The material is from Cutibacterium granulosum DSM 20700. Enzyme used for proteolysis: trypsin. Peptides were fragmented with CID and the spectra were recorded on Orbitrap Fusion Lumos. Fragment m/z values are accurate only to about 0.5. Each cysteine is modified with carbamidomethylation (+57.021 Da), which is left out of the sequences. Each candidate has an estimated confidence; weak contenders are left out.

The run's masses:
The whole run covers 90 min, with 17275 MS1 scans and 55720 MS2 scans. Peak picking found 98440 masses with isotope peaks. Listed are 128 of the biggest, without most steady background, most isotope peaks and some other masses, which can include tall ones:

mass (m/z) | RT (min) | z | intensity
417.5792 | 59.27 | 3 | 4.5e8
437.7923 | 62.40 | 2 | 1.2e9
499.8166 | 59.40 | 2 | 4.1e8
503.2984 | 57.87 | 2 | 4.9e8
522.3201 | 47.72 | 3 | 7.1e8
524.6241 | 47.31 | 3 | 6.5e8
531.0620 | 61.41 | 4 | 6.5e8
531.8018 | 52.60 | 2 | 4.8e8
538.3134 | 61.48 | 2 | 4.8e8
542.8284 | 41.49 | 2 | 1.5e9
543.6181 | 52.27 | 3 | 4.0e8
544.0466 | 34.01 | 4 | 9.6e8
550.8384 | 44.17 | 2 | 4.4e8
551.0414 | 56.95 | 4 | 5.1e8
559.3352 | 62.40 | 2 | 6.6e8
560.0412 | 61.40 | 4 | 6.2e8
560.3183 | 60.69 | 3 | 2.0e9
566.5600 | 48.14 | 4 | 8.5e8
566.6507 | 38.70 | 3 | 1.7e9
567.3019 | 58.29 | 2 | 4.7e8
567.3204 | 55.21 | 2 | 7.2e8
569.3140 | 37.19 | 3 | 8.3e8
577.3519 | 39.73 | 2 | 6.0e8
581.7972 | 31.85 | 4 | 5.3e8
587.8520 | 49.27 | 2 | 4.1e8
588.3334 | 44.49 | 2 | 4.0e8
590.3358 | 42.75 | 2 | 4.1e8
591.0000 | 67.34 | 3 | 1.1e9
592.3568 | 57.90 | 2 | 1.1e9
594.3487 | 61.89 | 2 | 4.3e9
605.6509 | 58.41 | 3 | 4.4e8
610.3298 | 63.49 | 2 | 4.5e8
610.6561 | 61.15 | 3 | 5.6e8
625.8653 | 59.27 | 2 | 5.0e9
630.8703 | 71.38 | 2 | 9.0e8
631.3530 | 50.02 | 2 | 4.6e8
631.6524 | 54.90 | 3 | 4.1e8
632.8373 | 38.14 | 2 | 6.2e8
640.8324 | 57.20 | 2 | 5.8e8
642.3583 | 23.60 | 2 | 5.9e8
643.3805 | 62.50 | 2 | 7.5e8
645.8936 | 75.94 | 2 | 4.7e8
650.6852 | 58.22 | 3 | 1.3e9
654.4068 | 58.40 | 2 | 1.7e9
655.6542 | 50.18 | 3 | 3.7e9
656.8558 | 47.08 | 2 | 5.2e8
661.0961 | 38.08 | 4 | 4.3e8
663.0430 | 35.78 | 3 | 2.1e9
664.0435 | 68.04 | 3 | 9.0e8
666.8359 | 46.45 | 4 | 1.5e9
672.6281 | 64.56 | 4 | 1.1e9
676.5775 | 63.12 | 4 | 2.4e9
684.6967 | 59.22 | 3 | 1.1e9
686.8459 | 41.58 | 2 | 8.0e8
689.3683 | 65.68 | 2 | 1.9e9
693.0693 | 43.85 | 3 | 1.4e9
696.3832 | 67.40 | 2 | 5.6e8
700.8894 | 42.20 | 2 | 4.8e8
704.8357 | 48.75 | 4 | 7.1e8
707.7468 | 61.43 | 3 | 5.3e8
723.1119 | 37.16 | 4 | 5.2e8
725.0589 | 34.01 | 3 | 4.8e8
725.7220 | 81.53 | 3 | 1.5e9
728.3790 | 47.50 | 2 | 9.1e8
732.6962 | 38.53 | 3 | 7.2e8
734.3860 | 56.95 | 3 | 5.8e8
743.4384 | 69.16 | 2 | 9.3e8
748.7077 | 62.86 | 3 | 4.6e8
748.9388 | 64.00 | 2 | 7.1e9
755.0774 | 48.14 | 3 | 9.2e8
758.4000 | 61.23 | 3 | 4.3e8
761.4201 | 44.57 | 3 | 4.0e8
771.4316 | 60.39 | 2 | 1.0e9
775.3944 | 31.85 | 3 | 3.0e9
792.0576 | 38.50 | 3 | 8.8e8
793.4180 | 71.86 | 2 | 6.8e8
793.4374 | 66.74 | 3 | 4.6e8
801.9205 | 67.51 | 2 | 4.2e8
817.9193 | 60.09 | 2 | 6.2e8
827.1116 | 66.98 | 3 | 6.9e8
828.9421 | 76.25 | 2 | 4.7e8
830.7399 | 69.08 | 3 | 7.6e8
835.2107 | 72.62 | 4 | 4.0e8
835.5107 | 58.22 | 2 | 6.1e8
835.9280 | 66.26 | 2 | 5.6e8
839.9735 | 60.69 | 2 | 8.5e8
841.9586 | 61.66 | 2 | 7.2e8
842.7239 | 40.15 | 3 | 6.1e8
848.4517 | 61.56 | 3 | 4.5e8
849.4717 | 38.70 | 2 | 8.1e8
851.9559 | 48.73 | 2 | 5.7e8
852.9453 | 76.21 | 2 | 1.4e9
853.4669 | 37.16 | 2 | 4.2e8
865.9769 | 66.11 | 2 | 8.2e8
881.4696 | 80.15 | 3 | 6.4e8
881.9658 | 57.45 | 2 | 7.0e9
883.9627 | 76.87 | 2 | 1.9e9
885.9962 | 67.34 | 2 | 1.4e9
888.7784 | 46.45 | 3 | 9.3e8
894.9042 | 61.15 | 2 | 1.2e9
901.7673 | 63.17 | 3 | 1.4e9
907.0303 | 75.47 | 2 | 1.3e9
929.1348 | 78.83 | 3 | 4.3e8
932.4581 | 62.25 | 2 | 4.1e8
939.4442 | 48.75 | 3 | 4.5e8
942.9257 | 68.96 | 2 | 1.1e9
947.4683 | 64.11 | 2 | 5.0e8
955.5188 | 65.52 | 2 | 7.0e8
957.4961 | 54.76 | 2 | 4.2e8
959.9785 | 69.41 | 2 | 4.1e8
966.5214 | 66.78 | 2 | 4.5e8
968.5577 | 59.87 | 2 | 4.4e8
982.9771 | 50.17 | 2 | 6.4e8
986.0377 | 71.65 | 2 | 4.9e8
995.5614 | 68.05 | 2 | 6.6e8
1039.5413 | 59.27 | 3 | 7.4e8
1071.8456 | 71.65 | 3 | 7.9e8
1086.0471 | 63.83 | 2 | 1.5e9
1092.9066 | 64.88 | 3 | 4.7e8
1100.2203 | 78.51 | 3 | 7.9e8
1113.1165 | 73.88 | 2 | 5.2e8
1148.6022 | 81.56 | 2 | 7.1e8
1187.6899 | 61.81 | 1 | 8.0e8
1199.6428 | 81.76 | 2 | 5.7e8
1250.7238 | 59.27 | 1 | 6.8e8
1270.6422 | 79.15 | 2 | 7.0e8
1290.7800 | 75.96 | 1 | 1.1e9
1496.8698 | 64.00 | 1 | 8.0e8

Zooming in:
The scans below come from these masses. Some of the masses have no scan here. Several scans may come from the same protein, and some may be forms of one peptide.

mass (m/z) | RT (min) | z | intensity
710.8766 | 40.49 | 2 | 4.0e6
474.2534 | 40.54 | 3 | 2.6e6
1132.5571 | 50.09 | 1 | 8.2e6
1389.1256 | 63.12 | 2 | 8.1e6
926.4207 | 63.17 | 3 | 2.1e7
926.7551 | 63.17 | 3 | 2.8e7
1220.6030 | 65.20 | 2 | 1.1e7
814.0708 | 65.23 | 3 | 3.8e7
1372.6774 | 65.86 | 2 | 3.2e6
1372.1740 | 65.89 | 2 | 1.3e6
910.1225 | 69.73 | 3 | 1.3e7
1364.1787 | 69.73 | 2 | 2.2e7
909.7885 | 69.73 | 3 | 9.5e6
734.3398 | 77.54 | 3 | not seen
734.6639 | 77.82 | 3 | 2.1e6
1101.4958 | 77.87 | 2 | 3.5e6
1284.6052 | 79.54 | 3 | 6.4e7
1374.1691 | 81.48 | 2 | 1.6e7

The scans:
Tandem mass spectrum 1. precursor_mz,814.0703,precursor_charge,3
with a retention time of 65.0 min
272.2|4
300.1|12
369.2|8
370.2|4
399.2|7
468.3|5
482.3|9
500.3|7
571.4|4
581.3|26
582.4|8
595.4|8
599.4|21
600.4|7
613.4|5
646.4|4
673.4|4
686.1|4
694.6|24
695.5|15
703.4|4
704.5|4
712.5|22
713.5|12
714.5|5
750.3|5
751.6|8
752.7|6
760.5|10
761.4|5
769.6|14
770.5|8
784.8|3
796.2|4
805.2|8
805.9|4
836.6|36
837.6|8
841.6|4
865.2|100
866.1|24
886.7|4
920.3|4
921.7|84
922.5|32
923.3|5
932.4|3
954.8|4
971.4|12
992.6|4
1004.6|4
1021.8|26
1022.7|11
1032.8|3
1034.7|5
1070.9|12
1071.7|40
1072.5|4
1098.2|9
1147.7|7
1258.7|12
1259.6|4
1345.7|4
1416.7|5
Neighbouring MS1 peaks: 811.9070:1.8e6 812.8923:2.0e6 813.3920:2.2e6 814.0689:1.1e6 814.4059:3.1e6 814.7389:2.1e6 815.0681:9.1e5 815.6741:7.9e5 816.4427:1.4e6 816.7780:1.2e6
Assignments: y(6) (646.4); y(12) 2+ (686.1); y(15) 2+ (836.6); y(16) 2+ (865.2); y(17) 2+ (921.7); y(18) 2+ (971.4); y(19) 2+ (1021.8); b(2) (300.1); b(3) (399.2); b(4) (500.3); b(5) (599.4); b(6) (712.5); b(7) (769.6); b(20) 2+ (1098.2); b(4)-H2O (482.3); b(5)-H2O (581.3); b(6)-H2O (694.6); b(7)-H2O (751.6); a(2) (272.2); y(20) 2+ or b(10) (1070.9); b(5)-H2O iso1 (582.4); b(5) iso1 (600.4); b(6) iso1 (713.5); b(7) iso1 (770.5)
Best hit: IWVTVLGPGFHPDYPDGDVEAR
How sure: 99%
From: Alanine--tRNA ligase (alaS, A0A9X5LU49)

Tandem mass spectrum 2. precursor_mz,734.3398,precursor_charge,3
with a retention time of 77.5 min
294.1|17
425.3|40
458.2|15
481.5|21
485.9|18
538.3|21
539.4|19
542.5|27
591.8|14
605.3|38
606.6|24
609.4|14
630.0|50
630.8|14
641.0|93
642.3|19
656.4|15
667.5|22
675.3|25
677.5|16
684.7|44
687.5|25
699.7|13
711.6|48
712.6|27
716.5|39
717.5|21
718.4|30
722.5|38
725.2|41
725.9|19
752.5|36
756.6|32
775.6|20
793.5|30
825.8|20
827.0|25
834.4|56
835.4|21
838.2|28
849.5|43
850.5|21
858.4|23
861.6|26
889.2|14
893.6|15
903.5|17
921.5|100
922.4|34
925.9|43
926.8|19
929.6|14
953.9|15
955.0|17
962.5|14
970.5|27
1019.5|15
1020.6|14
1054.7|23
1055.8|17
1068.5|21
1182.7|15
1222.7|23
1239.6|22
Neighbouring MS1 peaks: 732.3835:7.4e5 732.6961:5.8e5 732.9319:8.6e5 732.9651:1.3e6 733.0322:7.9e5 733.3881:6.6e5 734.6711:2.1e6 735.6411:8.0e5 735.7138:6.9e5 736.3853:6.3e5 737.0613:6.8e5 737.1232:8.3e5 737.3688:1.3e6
Assignments: y(2) (294.1); y(5) (687.5); y(6) (834.4); y(7) (921.5); y(8) (1068.5); y(9) (1182.7); y(9) 2+ (591.8); y(10) (1239.6); y(15) 2+ (953.9); b(6) (718.4); b(7) (849.5); b(8) (962.5); b(9) (1019.5); b(11) 2+ (641.0); b(12) 2+ (684.7); y(7)-H2O (903.5); b(7) 2+ or b(4)-H2O (425.3); y(6) iso1 (835.4); b(7) iso1 (850.5); y(7) iso1 (922.4)
Best hit: HGTFFQMLGNFSFDDYFK
How sure: 90%
From: Alanine--tRNA ligase (alaS, A0A9X5LU49)

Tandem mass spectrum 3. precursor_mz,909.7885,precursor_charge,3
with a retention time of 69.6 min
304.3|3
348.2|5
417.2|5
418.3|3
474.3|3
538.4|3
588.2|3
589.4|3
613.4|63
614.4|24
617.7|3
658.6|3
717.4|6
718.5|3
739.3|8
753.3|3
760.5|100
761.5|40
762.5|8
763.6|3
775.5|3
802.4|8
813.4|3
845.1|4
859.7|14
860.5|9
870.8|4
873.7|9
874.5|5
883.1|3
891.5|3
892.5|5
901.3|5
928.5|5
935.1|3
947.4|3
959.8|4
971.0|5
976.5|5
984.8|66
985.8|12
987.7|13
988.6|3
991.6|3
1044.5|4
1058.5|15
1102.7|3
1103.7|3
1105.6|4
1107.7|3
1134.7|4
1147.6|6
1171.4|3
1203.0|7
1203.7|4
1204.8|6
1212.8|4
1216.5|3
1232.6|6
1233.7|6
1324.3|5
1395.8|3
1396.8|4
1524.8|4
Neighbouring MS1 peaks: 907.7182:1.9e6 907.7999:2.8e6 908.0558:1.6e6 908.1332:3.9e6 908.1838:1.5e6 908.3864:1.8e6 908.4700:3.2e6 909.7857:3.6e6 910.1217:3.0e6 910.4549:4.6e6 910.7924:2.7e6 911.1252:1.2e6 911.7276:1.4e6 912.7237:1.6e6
Assignments: y(2) (304.3); y(3) (417.2); y(5) (613.4); y(6) (760.5); y(7) (859.7); y(9) (1102.7); y(10) (1203.7); b(3) (348.2); b(5) (589.4); b(6) (717.4); b(8) (873.7); b(11) (1232.6); b(12) (1395.8); b(13) (1524.8); b(14) 2+ (813.4); b(16) 2+ (935.1); b(17) 2+ (984.8); b(18) 2+ (1058.5); b(21) 2+ (1212.8); y(8) or b(9) (987.7); y(5) iso1 (614.4); b(6) iso1 (718.5); y(6) iso1 (761.5); y(7) iso1 (860.5); b(8) iso1 (874.5)
Best hit: IAYLQQGVNNMYETDQVFPVIER
How sure: 99%
From: Alanine--tRNA ligase (alaS, A0A9X5LU49)

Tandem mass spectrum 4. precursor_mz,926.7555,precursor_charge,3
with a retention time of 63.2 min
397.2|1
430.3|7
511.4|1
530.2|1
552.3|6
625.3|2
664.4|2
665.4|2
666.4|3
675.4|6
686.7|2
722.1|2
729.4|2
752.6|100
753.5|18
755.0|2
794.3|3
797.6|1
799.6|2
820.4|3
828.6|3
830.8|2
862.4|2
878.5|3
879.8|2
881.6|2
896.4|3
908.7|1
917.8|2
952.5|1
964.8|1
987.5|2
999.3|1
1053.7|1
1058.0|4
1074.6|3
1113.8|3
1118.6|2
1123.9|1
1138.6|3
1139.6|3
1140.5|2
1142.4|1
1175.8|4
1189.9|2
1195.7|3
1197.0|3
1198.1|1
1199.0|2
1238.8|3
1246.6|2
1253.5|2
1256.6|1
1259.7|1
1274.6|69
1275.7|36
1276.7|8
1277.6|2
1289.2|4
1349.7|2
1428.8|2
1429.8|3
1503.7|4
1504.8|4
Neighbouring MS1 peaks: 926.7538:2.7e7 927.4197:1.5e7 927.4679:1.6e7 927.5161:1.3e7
Assignments: y(4) (552.3); y(6) (794.3); y(7) (881.6); y(9) (1138.6); y(10) (1195.7); y(12) (1349.7); y(12) 2+ (675.4); y(14) (1503.7); y(14) 2+ (752.6); y(23) 2+ (1289.2); b(6) (664.4); b(8) (987.5); b(11) (1274.6); b(13) (1428.8); b(16) 2+ (820.4); y(12)-H2O 2+ (666.4); y(9) iso1 (1139.6); b(11) iso1 (1275.7); y(14) iso1 (1504.8)
Best hit: SLADNYWHMGVPGPGGPCSEIYVDR with an M+1 precursor
How sure: 99%
From: Alanine--tRNA ligase (alaS, A0A9X5LU49)

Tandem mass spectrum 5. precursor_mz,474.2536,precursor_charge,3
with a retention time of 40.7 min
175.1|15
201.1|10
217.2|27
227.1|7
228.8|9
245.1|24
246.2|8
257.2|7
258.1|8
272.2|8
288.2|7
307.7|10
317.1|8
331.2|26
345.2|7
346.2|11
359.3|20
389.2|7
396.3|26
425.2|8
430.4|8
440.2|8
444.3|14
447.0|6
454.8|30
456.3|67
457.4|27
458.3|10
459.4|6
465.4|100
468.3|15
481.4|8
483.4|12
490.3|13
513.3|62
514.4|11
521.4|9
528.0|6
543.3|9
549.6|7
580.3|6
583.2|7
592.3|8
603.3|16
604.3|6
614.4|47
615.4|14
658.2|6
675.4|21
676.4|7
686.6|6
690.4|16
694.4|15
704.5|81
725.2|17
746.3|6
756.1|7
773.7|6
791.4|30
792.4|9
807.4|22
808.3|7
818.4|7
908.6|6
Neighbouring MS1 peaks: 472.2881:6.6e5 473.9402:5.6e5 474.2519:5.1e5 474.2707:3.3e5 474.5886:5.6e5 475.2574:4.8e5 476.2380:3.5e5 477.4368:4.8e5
Assignments: y(1) (175.1); y(2) (246.2); y(3) (359.3); y(4) (456.3); y(4) 2+ (228.8); y(5) (513.3); y(5) 2+ (257.2); y(6) (614.4); y(6) 2+ (307.7); y(11) 2+ (603.3); b(3) (317.1); b(6) (694.4); b(7) (807.4); b(8) (908.6); b(8) 2+ (454.8); b(9) 2+ (483.4); p-H2O 3+ (468.3); y(4) iso1 (457.4); y(5) iso1 (514.4); y(6) iso1 (615.4); b(7) iso1 (808.3)
Best hit: SKTDFDITGPLAR
How sure: 99%
From: Alanine--tRNA ligase (alaS, A0A9X5LU49)

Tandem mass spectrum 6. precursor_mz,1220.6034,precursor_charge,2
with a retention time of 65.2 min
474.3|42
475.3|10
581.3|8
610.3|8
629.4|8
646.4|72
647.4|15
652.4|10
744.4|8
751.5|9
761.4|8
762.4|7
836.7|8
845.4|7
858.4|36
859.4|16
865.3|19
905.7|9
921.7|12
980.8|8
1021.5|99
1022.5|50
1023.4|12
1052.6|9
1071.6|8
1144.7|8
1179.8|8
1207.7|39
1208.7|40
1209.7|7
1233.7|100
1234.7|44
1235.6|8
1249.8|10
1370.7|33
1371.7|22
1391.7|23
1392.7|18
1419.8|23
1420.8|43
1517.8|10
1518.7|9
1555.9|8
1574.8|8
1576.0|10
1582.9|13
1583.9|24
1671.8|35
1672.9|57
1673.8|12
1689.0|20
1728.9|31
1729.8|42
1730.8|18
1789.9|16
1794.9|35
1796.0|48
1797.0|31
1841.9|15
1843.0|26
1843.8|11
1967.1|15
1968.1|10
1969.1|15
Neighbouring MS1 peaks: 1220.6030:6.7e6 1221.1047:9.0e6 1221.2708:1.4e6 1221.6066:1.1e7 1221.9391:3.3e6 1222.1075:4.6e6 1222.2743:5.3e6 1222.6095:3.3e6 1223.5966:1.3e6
Same neutral mass as scan 1, in a different charge state and at about the same time. Recurring here: scan 1's y(6), y(15) 2+, y(16) 2+ and y(17) 2+.
Assignments: y(4) (474.3); y(6) (646.4); y(7) (761.4); y(8) (858.4); y(9) (1021.5); y(11) (1233.7); y(12) (1370.7); y(13) (1517.8); y(14) (1574.8); y(15) (1671.8); y(15) 2+ (836.7); y(16) (1728.9); y(16) 2+ (865.3); y(17) (1841.9); y(17) 2+ (921.7); b(11) (1207.7); b(13) (1419.8); b(14) (1582.9); b(16) (1794.9); b(18) (1967.1); y(6)-NH3 (629.4); y(7)-NH3 (744.4); b(5)-H2O (581.3); b(7)-H2O (751.5); b(9)-H2O (905.7); b(10)-H2O (1052.6); y(4) iso1 (475.3); y(6) iso1 (647.4); y(8) iso1 (859.4); y(9) iso1 (1022.5); y(11) iso1 (1234.7); y(12) iso1 (1371.7); y(13) iso1 (1518.7); b(16) iso1 (1796.0); b(18) iso1 (1968.1)
Best hit: IWVTVLGPGFHPDYPDGDVEAR
How sure: 99%
From: Alanine--tRNA ligase (alaS, A0A9X5LU49)

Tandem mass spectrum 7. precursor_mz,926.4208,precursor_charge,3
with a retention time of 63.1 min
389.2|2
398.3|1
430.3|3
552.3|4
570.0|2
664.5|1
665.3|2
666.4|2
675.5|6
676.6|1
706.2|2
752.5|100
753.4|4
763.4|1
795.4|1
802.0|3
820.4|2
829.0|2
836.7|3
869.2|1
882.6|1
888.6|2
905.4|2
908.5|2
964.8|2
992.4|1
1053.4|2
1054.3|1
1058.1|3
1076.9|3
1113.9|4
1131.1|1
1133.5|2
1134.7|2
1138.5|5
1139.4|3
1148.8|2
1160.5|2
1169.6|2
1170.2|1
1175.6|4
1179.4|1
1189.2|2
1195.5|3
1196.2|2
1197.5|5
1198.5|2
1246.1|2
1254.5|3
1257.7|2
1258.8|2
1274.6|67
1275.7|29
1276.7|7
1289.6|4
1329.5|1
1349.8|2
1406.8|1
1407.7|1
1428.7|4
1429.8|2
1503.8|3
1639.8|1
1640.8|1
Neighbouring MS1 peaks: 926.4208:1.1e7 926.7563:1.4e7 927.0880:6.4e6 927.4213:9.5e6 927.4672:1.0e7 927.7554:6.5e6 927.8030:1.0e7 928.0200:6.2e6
Assignments: y(4) (552.3); y(5) (665.3); y(9) (1138.5); y(9) 2+ (570.0); y(12) (1349.8); y(12) 2+ (675.5); y(14) (1503.8); y(14) 2+ (752.5); y(15) 2+ (802.0); y(18) 2+ (964.8); b(10) (1175.6); b(11) (1274.6); b(13) (1428.7); b(16) (1639.8); b(16) 2+ (820.4); y(9) iso1 (1139.4); b(11) iso1 (1275.7); b(13) iso1 (1429.8); b(16) iso1 (1640.8)
Best hit: SLADNYWHMGVPGPGGPCSEIYVDR
How sure: 99%
From: Alanine--tRNA ligase (alaS, A0A9X5LU49)

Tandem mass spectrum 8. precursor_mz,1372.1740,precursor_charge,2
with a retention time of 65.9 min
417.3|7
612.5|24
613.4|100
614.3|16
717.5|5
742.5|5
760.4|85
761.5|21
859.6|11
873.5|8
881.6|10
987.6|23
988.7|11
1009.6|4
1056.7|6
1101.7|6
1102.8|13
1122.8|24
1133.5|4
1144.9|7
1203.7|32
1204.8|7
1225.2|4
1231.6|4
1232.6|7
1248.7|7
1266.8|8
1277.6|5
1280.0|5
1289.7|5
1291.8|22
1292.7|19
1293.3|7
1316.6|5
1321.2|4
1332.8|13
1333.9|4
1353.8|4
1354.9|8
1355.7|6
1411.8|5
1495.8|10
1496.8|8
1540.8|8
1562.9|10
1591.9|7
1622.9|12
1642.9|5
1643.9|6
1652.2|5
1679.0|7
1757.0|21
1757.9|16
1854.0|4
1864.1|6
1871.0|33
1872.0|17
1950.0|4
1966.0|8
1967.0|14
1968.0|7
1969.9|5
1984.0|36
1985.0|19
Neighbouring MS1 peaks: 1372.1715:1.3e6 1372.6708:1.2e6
Against scan 3, this peptide measures about 15.99 Da heavier. The peaks in common include scan 3's b(6), b(8), y(3), y(5), y(6), y(7), y(9) and y(10). Moved by the same mass: that scan's b(11) to 1248.7, b(12) to 1411.8, b(13) to 1540.8.
Assignments: y(3) (417.3); y(5) (613.4); y(6) (760.4); y(7) (859.6); y(9) (1102.8); y(10) (1203.7); y(11) (1332.8); y(12) (1495.8); y(13) (1642.9); y(14) (1757.0); y(15) (1871.0); b(6) (717.5); b(8) (873.5); b(10) (1101.7); b(11) (1248.7); b(12) (1411.8); b(13) (1540.8); b(17) (1984.0); y(6)-H2O (742.5); y(15)-NH3 (1854.0); b(11)-NH3 (1231.6); b(17)-H2O (1966.0); b(17)-NH3 (1967.0); y(8) or b(9) (987.6); y(5) iso1 (614.3); y(6) iso1 (761.5); y(10) iso1 (1204.8); y(11) iso1 (1333.9); y(12) iso1 (1496.8); y(13) iso1 (1643.9); y(14) iso1 (1757.9); y(15) iso1 (1872.0); b(17)-NH3 iso1 (1968.0); b(17) iso1 (1985.0)
Best hit: IAYLQQGVNNM[Oxidation]YETDQVFPVIER
How sure: 99%
From: Alanine--tRNA ligase (alaS, A0A9X5LU49)

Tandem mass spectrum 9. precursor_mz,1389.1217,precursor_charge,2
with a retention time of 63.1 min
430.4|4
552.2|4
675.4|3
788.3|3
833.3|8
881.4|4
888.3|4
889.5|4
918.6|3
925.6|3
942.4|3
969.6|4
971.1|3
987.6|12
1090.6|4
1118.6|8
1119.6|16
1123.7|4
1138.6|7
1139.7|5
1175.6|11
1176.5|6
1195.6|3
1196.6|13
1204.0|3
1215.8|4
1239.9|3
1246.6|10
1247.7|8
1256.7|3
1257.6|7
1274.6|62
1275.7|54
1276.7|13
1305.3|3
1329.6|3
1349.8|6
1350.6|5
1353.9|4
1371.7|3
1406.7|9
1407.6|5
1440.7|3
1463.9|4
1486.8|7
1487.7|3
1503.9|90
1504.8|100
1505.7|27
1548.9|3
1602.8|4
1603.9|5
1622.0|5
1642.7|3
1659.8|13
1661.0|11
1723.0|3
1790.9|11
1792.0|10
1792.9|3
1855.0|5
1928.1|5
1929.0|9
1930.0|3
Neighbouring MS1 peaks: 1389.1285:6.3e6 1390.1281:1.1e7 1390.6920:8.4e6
The same neutral mass as scan 7, in a different charge state and at about the same time. Recurring here: that scan's b(10), b(11), y(9), y(12), y(12) 2+ and y(14).
Assignments: y(7) (881.4); y(9) (1138.6); y(10) (1195.6); y(12) (1349.8); y(12) 2+ (675.4); y(13) (1406.7); y(14) (1503.9); y(15) (1602.8); y(16) (1659.8); y(17) (1790.9); y(18) (1928.1); b(8) (987.6); b(9) (1118.6); b(10) (1175.6); b(11) (1274.6); b(12) (1371.7); y(14)-NH3 (1486.8); y(16)-NH3 (1642.7); b(7)-NH3 (833.3); b(8)-H2O (969.6); b(11)-H2O (1256.7); b(11)-NH3 (1257.6); a(9) (1090.6); a(11) (1246.6); y(9) iso1 (1139.7); b(10) iso1 (1176.5); b(11) iso1 (1275.7); y(12) iso1 (1350.6); y(13) iso1 (1407.6); y(14)-NH3 iso1 (1487.7); y(14) iso1 (1504.8); y(16) iso1 (1661.0); y(17) iso1 (1792.0)
Best hit: SLADNYWHMGVPGPGGPCSEIYVDR
How sure: 90%
From: Alanine--tRNA ligase (alaS, A0A9X5LU49)

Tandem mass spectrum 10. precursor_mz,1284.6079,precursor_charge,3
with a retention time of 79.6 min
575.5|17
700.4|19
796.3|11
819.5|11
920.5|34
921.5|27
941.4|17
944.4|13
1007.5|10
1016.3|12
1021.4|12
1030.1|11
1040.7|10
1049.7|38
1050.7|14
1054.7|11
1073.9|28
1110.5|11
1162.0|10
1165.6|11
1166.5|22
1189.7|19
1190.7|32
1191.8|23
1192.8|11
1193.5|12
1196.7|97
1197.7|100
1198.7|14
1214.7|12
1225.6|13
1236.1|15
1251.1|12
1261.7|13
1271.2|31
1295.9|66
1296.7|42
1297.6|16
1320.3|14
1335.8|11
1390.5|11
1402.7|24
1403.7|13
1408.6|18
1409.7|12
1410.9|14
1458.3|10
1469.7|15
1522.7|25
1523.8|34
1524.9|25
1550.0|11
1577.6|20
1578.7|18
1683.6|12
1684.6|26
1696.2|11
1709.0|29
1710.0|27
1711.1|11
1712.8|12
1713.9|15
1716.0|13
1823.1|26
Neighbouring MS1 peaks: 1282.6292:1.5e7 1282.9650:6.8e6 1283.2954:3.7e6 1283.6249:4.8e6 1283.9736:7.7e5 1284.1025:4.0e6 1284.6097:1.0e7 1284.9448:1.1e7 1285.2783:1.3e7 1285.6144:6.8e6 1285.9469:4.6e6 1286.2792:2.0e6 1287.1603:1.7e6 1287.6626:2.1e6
Assignments: y(5) (575.5); y(7) (819.5); y(8) (920.5); y(9) (1049.7); y(10) (1196.7); y(11) (1295.9); y(12) (1408.6); y(13) (1522.7); y(14) (1709.0); y(27) 2+ (1577.6); y(29) 2+ (1683.6); y(31) 3+ (1190.7); b(12) (1110.5); b(13) (1225.6); b(15) (1469.7); b(19) 2+ (1016.3); b(21) 2+ (1165.6); b(30) 2+ (1696.2); b(9)-NH3 (796.3); b(11)-H2O (1021.4); y(9) iso1 (1050.7); y(11) iso1 (1296.7); y(12) iso1 (1409.7); y(14) iso1 (1710.0)
Best hit: GPQFGPDGGPEADEDRYLEIWNLVFETEDLSTVR
How sure: 90%
From: Alanine--tRNA ligase (alaS, A0A9X5LU49)

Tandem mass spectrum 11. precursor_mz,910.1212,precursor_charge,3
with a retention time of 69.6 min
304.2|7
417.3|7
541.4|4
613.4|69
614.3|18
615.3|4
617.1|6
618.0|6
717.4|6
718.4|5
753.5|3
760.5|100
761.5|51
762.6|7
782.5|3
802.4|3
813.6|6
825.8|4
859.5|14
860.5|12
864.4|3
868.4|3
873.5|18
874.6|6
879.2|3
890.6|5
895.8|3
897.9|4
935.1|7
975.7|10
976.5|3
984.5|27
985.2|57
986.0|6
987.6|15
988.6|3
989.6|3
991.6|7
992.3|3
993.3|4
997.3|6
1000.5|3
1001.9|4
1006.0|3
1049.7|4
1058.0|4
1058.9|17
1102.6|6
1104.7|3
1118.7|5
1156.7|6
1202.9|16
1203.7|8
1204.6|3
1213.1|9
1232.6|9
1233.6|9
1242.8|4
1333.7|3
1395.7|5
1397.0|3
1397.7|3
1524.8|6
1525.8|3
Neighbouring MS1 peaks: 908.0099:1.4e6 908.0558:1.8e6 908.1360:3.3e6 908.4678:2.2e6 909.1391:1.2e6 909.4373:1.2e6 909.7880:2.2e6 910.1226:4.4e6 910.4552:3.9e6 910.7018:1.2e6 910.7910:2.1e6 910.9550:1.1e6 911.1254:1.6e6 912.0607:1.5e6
Assignments: y(2) (304.2); y(3) (417.3); y(5) (613.4); y(6) (760.5); y(7) (859.5); y(9) (1102.6); y(17) 2+ (1006.0); b(6) (717.4); b(8) (873.5); b(11) (1232.6); b(12) (1395.7); b(13) (1524.8); b(14) 2+ (813.6); b(16) 2+ (935.1); b(17) 2+ (984.5); b(18) 2+ (1058.0); b(17)-H2O 2+ (975.7); y(8) or b(9) (987.6); y(5) iso1 (614.3); y(6) iso1 (761.5); b(8) iso1 (874.6); b(13) iso1 (1525.8)
Best hit: IAYLQQGVNNMYETDQVFPVIER with an M+1 precursor
How sure: 80%
Competing matches: IAYLQQGVN[Deamidated]NMYETDQVFPVIER (5%)
From: Alanine--tRNA ligase (alaS, A0A9X5LU49)

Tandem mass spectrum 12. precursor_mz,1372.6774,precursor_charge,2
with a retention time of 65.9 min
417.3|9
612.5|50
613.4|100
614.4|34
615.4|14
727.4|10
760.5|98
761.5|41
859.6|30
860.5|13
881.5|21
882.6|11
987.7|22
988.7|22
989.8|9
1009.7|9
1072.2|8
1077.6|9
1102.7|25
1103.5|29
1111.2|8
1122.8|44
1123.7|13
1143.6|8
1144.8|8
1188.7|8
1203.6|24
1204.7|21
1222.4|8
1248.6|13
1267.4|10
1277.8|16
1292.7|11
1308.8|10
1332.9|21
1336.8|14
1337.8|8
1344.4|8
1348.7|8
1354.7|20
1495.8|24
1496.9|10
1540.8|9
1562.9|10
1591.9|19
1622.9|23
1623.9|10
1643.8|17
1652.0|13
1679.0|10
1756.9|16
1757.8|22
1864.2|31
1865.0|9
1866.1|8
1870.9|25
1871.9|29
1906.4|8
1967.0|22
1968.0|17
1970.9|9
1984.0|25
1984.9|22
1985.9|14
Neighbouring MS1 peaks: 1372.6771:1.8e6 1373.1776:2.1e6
Assignments: y(3) (417.3); y(5) (613.4); y(6) (760.5); y(7) (859.6); y(9) (1102.7); y(10) (1203.6); y(12) (1495.8); y(15) (1870.9); b(11) (1248.6); b(13) (1540.8); b(17) (1984.0); b(17)-NH3 (1967.0); y(8) or b(9) (987.7); y(14) or b(15) (1756.9); y(5) iso1 (614.4); y(6) iso1 (761.5); y(7) iso1 (860.5); y(10) iso1 (1204.7); y(12) iso1 (1496.9); y(15) iso1 (1871.9); b(17)-NH3 iso1 (1968.0); b(17) iso1 (1984.9)
Best hit: IAYLQQGVNNM[Oxidation]YETDQVFPVIER with an M+1 precursor
How sure: 85%
Competing matches: IAYLQQGVNNM[Oxidation]YETDQ[Deamidated]VFPVIER (10%)
From: Alanine--tRNA ligase (alaS, A0A9X5LU49)

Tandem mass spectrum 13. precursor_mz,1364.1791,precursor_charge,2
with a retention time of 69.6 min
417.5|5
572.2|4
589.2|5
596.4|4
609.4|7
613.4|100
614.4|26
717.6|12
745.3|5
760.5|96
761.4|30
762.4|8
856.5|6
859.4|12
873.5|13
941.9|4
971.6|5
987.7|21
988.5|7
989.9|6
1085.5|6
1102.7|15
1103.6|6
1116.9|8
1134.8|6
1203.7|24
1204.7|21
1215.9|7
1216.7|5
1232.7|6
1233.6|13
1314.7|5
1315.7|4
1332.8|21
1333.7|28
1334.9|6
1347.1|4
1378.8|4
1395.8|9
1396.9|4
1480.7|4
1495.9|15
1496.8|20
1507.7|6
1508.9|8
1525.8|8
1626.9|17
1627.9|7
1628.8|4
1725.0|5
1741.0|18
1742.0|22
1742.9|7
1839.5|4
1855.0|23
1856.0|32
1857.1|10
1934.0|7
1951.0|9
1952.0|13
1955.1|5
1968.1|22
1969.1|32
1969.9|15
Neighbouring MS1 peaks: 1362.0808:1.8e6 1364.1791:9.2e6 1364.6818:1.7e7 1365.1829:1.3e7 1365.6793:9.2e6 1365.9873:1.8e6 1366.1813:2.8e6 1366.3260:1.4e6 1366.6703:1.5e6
Same neutral mass as scan 3, at another charge and at about the same time. Shared peaks include that scan's b(11), b(12), y(3), y(5), y(6), y(7), y(9) and y(10).
Assignments: y(3) (417.5); y(5) (613.4); y(6) (760.5); y(7) (859.4); y(9) (1102.7); y(10) (1203.7); y(11) (1332.8); y(12) (1495.9); y(13) (1626.9); y(14) (1741.0); y(15) (1855.0); b(6) (717.6); b(8) (873.5); b(11) (1232.7); b(12) (1395.8); b(17) (1968.1); y(11)-H2O (1314.7); b(8)-NH3 (856.5); b(12)-NH3 (1378.8); b(13)-NH3 (1507.7); b(17)-NH3 (1951.0); a(13) (1496.8); y(8) or b(9) (987.7); y(5) iso1 (614.4); y(6) iso1 (761.4); y(9) iso1 (1103.6); y(10) iso1 (1204.7); y(11)-H2O iso1 (1315.7); b(12) iso1 (1396.9); y(13) iso1 (1627.9); y(14) iso1 (1742.0); y(15) iso1 (1856.0); b(17)-NH3 iso1 (1952.0); b(17) iso1 (1969.1)
Best hit: IAYLQQGVNNMYETDQVFPVIER
How sure: 99%
From: Alanine--tRNA ligase (alaS, A0A9X5LU49)

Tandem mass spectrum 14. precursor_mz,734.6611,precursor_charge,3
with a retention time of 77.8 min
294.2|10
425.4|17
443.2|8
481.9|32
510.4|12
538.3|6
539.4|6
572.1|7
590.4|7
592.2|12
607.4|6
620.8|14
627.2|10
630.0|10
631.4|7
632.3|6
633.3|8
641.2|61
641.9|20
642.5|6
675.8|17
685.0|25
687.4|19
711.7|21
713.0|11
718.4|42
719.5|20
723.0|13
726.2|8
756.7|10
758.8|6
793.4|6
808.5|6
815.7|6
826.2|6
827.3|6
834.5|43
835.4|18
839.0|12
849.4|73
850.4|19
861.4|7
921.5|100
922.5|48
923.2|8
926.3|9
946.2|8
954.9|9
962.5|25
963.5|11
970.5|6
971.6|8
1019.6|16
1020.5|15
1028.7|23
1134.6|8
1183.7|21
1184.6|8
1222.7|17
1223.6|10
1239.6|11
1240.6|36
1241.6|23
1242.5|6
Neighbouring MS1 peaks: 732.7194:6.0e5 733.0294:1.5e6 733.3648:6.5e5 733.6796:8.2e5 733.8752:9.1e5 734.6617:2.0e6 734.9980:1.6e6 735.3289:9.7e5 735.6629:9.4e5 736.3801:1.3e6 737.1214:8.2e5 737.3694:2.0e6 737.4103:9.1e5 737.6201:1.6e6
Relative to scan 2, this peptide measures about 0.96 Da heavier. Shared peaks include that scan's b(8), b(11) 2+, b(12) 2+, y(2), y(5), y(6), y(7) and y(9) 2+.
Assignments: y(2) (294.2); y(5) (687.4); y(6) (834.5); y(7) (921.5); y(9) (1183.7); y(9) 2+ (592.2); y(10) (1240.6); y(10) 2+ (620.8); b(4) (443.2); b(5) (590.4); b(6) (718.4); b(7) (849.4); b(7) 2+ (425.4); b(8) (962.5); b(8) 2+ (481.9); b(9) 2+ (510.4); b(10) (1134.6); b(11) 2+ (641.2); b(12) 2+ (685.0); b(16) 2+ (954.9); b(17) 2+ (1028.7); b(12)-H2O 2+ (675.8); b(9) or b(17)-H2O 2+ (1019.6); b(6) iso1 (719.5); y(6) iso1 (835.4); b(7) iso1 (850.4); y(7) iso1 (922.5); b(8) iso1 (963.5); y(9) iso1 (1184.6); y(10) iso1 (1241.6)
Best hit: HGTFFQMLGN[Deamidated]FSFDDYFK
How sure: 98%
From: Alanine--tRNA ligase (alaS, A0A9X5LU49)

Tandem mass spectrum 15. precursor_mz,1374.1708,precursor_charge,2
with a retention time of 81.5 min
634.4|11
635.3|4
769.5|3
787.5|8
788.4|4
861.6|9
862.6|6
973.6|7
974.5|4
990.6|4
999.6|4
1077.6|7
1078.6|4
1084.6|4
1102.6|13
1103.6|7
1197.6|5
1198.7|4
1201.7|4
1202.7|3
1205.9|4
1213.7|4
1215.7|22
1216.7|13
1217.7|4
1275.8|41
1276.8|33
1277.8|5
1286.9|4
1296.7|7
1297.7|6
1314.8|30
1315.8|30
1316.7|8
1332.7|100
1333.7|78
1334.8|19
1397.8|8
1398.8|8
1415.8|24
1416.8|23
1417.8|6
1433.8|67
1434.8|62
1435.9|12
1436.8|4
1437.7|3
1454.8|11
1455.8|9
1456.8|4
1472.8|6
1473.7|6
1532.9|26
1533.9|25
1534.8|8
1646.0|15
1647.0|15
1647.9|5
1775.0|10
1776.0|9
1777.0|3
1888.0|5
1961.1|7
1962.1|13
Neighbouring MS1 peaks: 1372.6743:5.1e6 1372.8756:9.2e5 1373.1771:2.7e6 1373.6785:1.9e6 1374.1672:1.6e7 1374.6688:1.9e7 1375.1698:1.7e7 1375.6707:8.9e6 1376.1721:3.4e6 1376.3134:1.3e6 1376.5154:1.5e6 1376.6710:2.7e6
Assignments: y(6) (634.4); y(9) (861.6); y(10) (990.6); y(11) (1077.6); y(13) (1275.8); y(14) (1332.7); y(15) (1433.8); y(16) (1532.9); y(17) (1646.0); y(18) (1775.0); y(19) (1961.1); b(9) (1102.6); b(10) (1215.7); b(11) (1314.8); b(12) (1415.8); b(13) (1472.8); b(7)-H2O (769.5); b(9)-H2O (1084.6); b(10)-H2O (1197.6); b(11)-H2O (1296.7); b(12)-H2O (1397.8); b(13)-H2O (1454.8); a(11) (1286.9); y(6) iso1 (635.3); y(9) iso1 (862.6); y(11) iso1 (1078.6); b(9) iso1 (1103.6); b(10) iso1 (1216.7); y(13) iso1 (1276.8); y(14) iso1 (1333.7); b(12) iso1 (1416.8); y(15) iso1 (1434.8); b(13)-H2O iso1 (1455.8); b(13) iso1 (1473.7); y(16) iso1 (1533.9); y(17) iso1 (1647.0); y(18) iso1 (1776.0)
Best hit: TDAIEWAWELVTGPTSEGGLGFDPAK
How sure: 90%
From: Alanine--tRNA ligase (alaS, A0A9X5LU49)

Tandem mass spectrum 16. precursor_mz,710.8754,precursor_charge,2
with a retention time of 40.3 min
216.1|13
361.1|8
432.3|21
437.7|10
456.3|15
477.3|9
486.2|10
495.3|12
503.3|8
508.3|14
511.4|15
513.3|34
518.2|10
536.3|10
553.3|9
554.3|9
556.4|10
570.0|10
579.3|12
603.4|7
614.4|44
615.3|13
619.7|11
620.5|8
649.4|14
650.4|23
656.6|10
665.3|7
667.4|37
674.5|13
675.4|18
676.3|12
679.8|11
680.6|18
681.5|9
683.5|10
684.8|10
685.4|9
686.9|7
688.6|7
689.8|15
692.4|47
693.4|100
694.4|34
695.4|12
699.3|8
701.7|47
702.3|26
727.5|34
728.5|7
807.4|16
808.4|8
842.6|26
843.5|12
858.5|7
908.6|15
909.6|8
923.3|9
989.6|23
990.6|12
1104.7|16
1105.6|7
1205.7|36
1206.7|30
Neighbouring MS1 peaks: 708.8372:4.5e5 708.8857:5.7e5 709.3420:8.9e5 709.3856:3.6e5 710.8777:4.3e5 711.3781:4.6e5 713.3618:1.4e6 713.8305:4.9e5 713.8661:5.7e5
The same neutral mass as scan 5, in a different charge state and at about the same time. Recurring here: scan 5's b(7), b(8), y(4), y(5), y(6) and y(11) 2+.
Assignments: y(4) (456.3); y(5) (513.3); y(6) (614.4); y(7) (727.5); y(8) (842.6); y(9) (989.6); y(10) (1104.7); y(11) (1205.7); y(11) 2+ (603.4); y(12) 2+ (667.4); b(2) (216.1); b(4) (432.3); b(5) (579.3); b(7) (807.4); b(8) (908.6); p-H2O 2+ (701.7); y(6) iso1 (615.3); y(7) iso1 (728.5); b(7) iso1 (808.4); y(8) iso1 (843.5); b(8) iso1 (909.6); y(9) iso1 (990.6); y(10) iso1 (1105.6); y(11) iso1 (1206.7)
Best hit: SKTDFDITGPLAR
How sure: 99%
From: Alanine--tRNA ligase (alaS, A0A9X5LU49)

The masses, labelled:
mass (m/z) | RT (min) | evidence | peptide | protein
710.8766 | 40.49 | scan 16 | SKTDFDITGPLAR | alaS
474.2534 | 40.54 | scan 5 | SKTDFDITGPLAR | alaS
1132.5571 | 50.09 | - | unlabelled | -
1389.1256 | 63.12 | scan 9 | SLADNYWHMGVPGPGGPCSEIYVDR | alaS
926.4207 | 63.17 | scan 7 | SLADNYWHMGVPGPGGPCSEIYVDR | alaS
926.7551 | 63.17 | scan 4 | SLADNYWHMGVPGPGGPCSEIYVDR with an M+1 precursor | alaS
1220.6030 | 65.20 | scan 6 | IWVTVLGPGFHPDYPDGDVEAR | alaS
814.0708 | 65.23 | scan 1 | IWVTVLGPGFHPDYPDGDVEAR | alaS
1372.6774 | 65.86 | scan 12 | IAYLQQGVNNM[Oxidation]YETDQVFPVIER with an M+1 precursor | alaS
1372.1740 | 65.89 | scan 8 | IAYLQQGVNNM[Oxidation]YETDQVFPVIER | alaS
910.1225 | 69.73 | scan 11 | IAYLQQGVNNMYETDQVFPVIER with an M+1 precursor (uncertain) | alaS
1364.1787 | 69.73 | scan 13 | IAYLQQGVNNMYETDQVFPVIER | alaS
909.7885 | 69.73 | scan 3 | IAYLQQGVNNMYETDQVFPVIER | alaS
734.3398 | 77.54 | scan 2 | HGTFFQMLGNFSFDDYFK | alaS
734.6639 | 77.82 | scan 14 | HGTFFQMLGN[Deamidated]FSFDDYFK | alaS
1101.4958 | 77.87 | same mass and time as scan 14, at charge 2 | HGTFFQMLGN[Deamidated]FSFDDYFK | alaS
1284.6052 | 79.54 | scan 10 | GPQFGPDGGPEADEDRYLEIWNLVFETEDLSTVR | alaS
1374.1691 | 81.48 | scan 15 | TDAIEWAWELVTGPTSEGGLGFDPAK | alaS

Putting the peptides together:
- Scans 1, 2, 3, 4, 5, 6, 7, 8, 9, 10, 11, 12, 13, 14, 15 and 16: 7 peptides of Alanine--tRNA ligase (alaS, A0A9X5LU49). These scans cover residues 80-145, 162-233 and 245-267 of its 892 residues.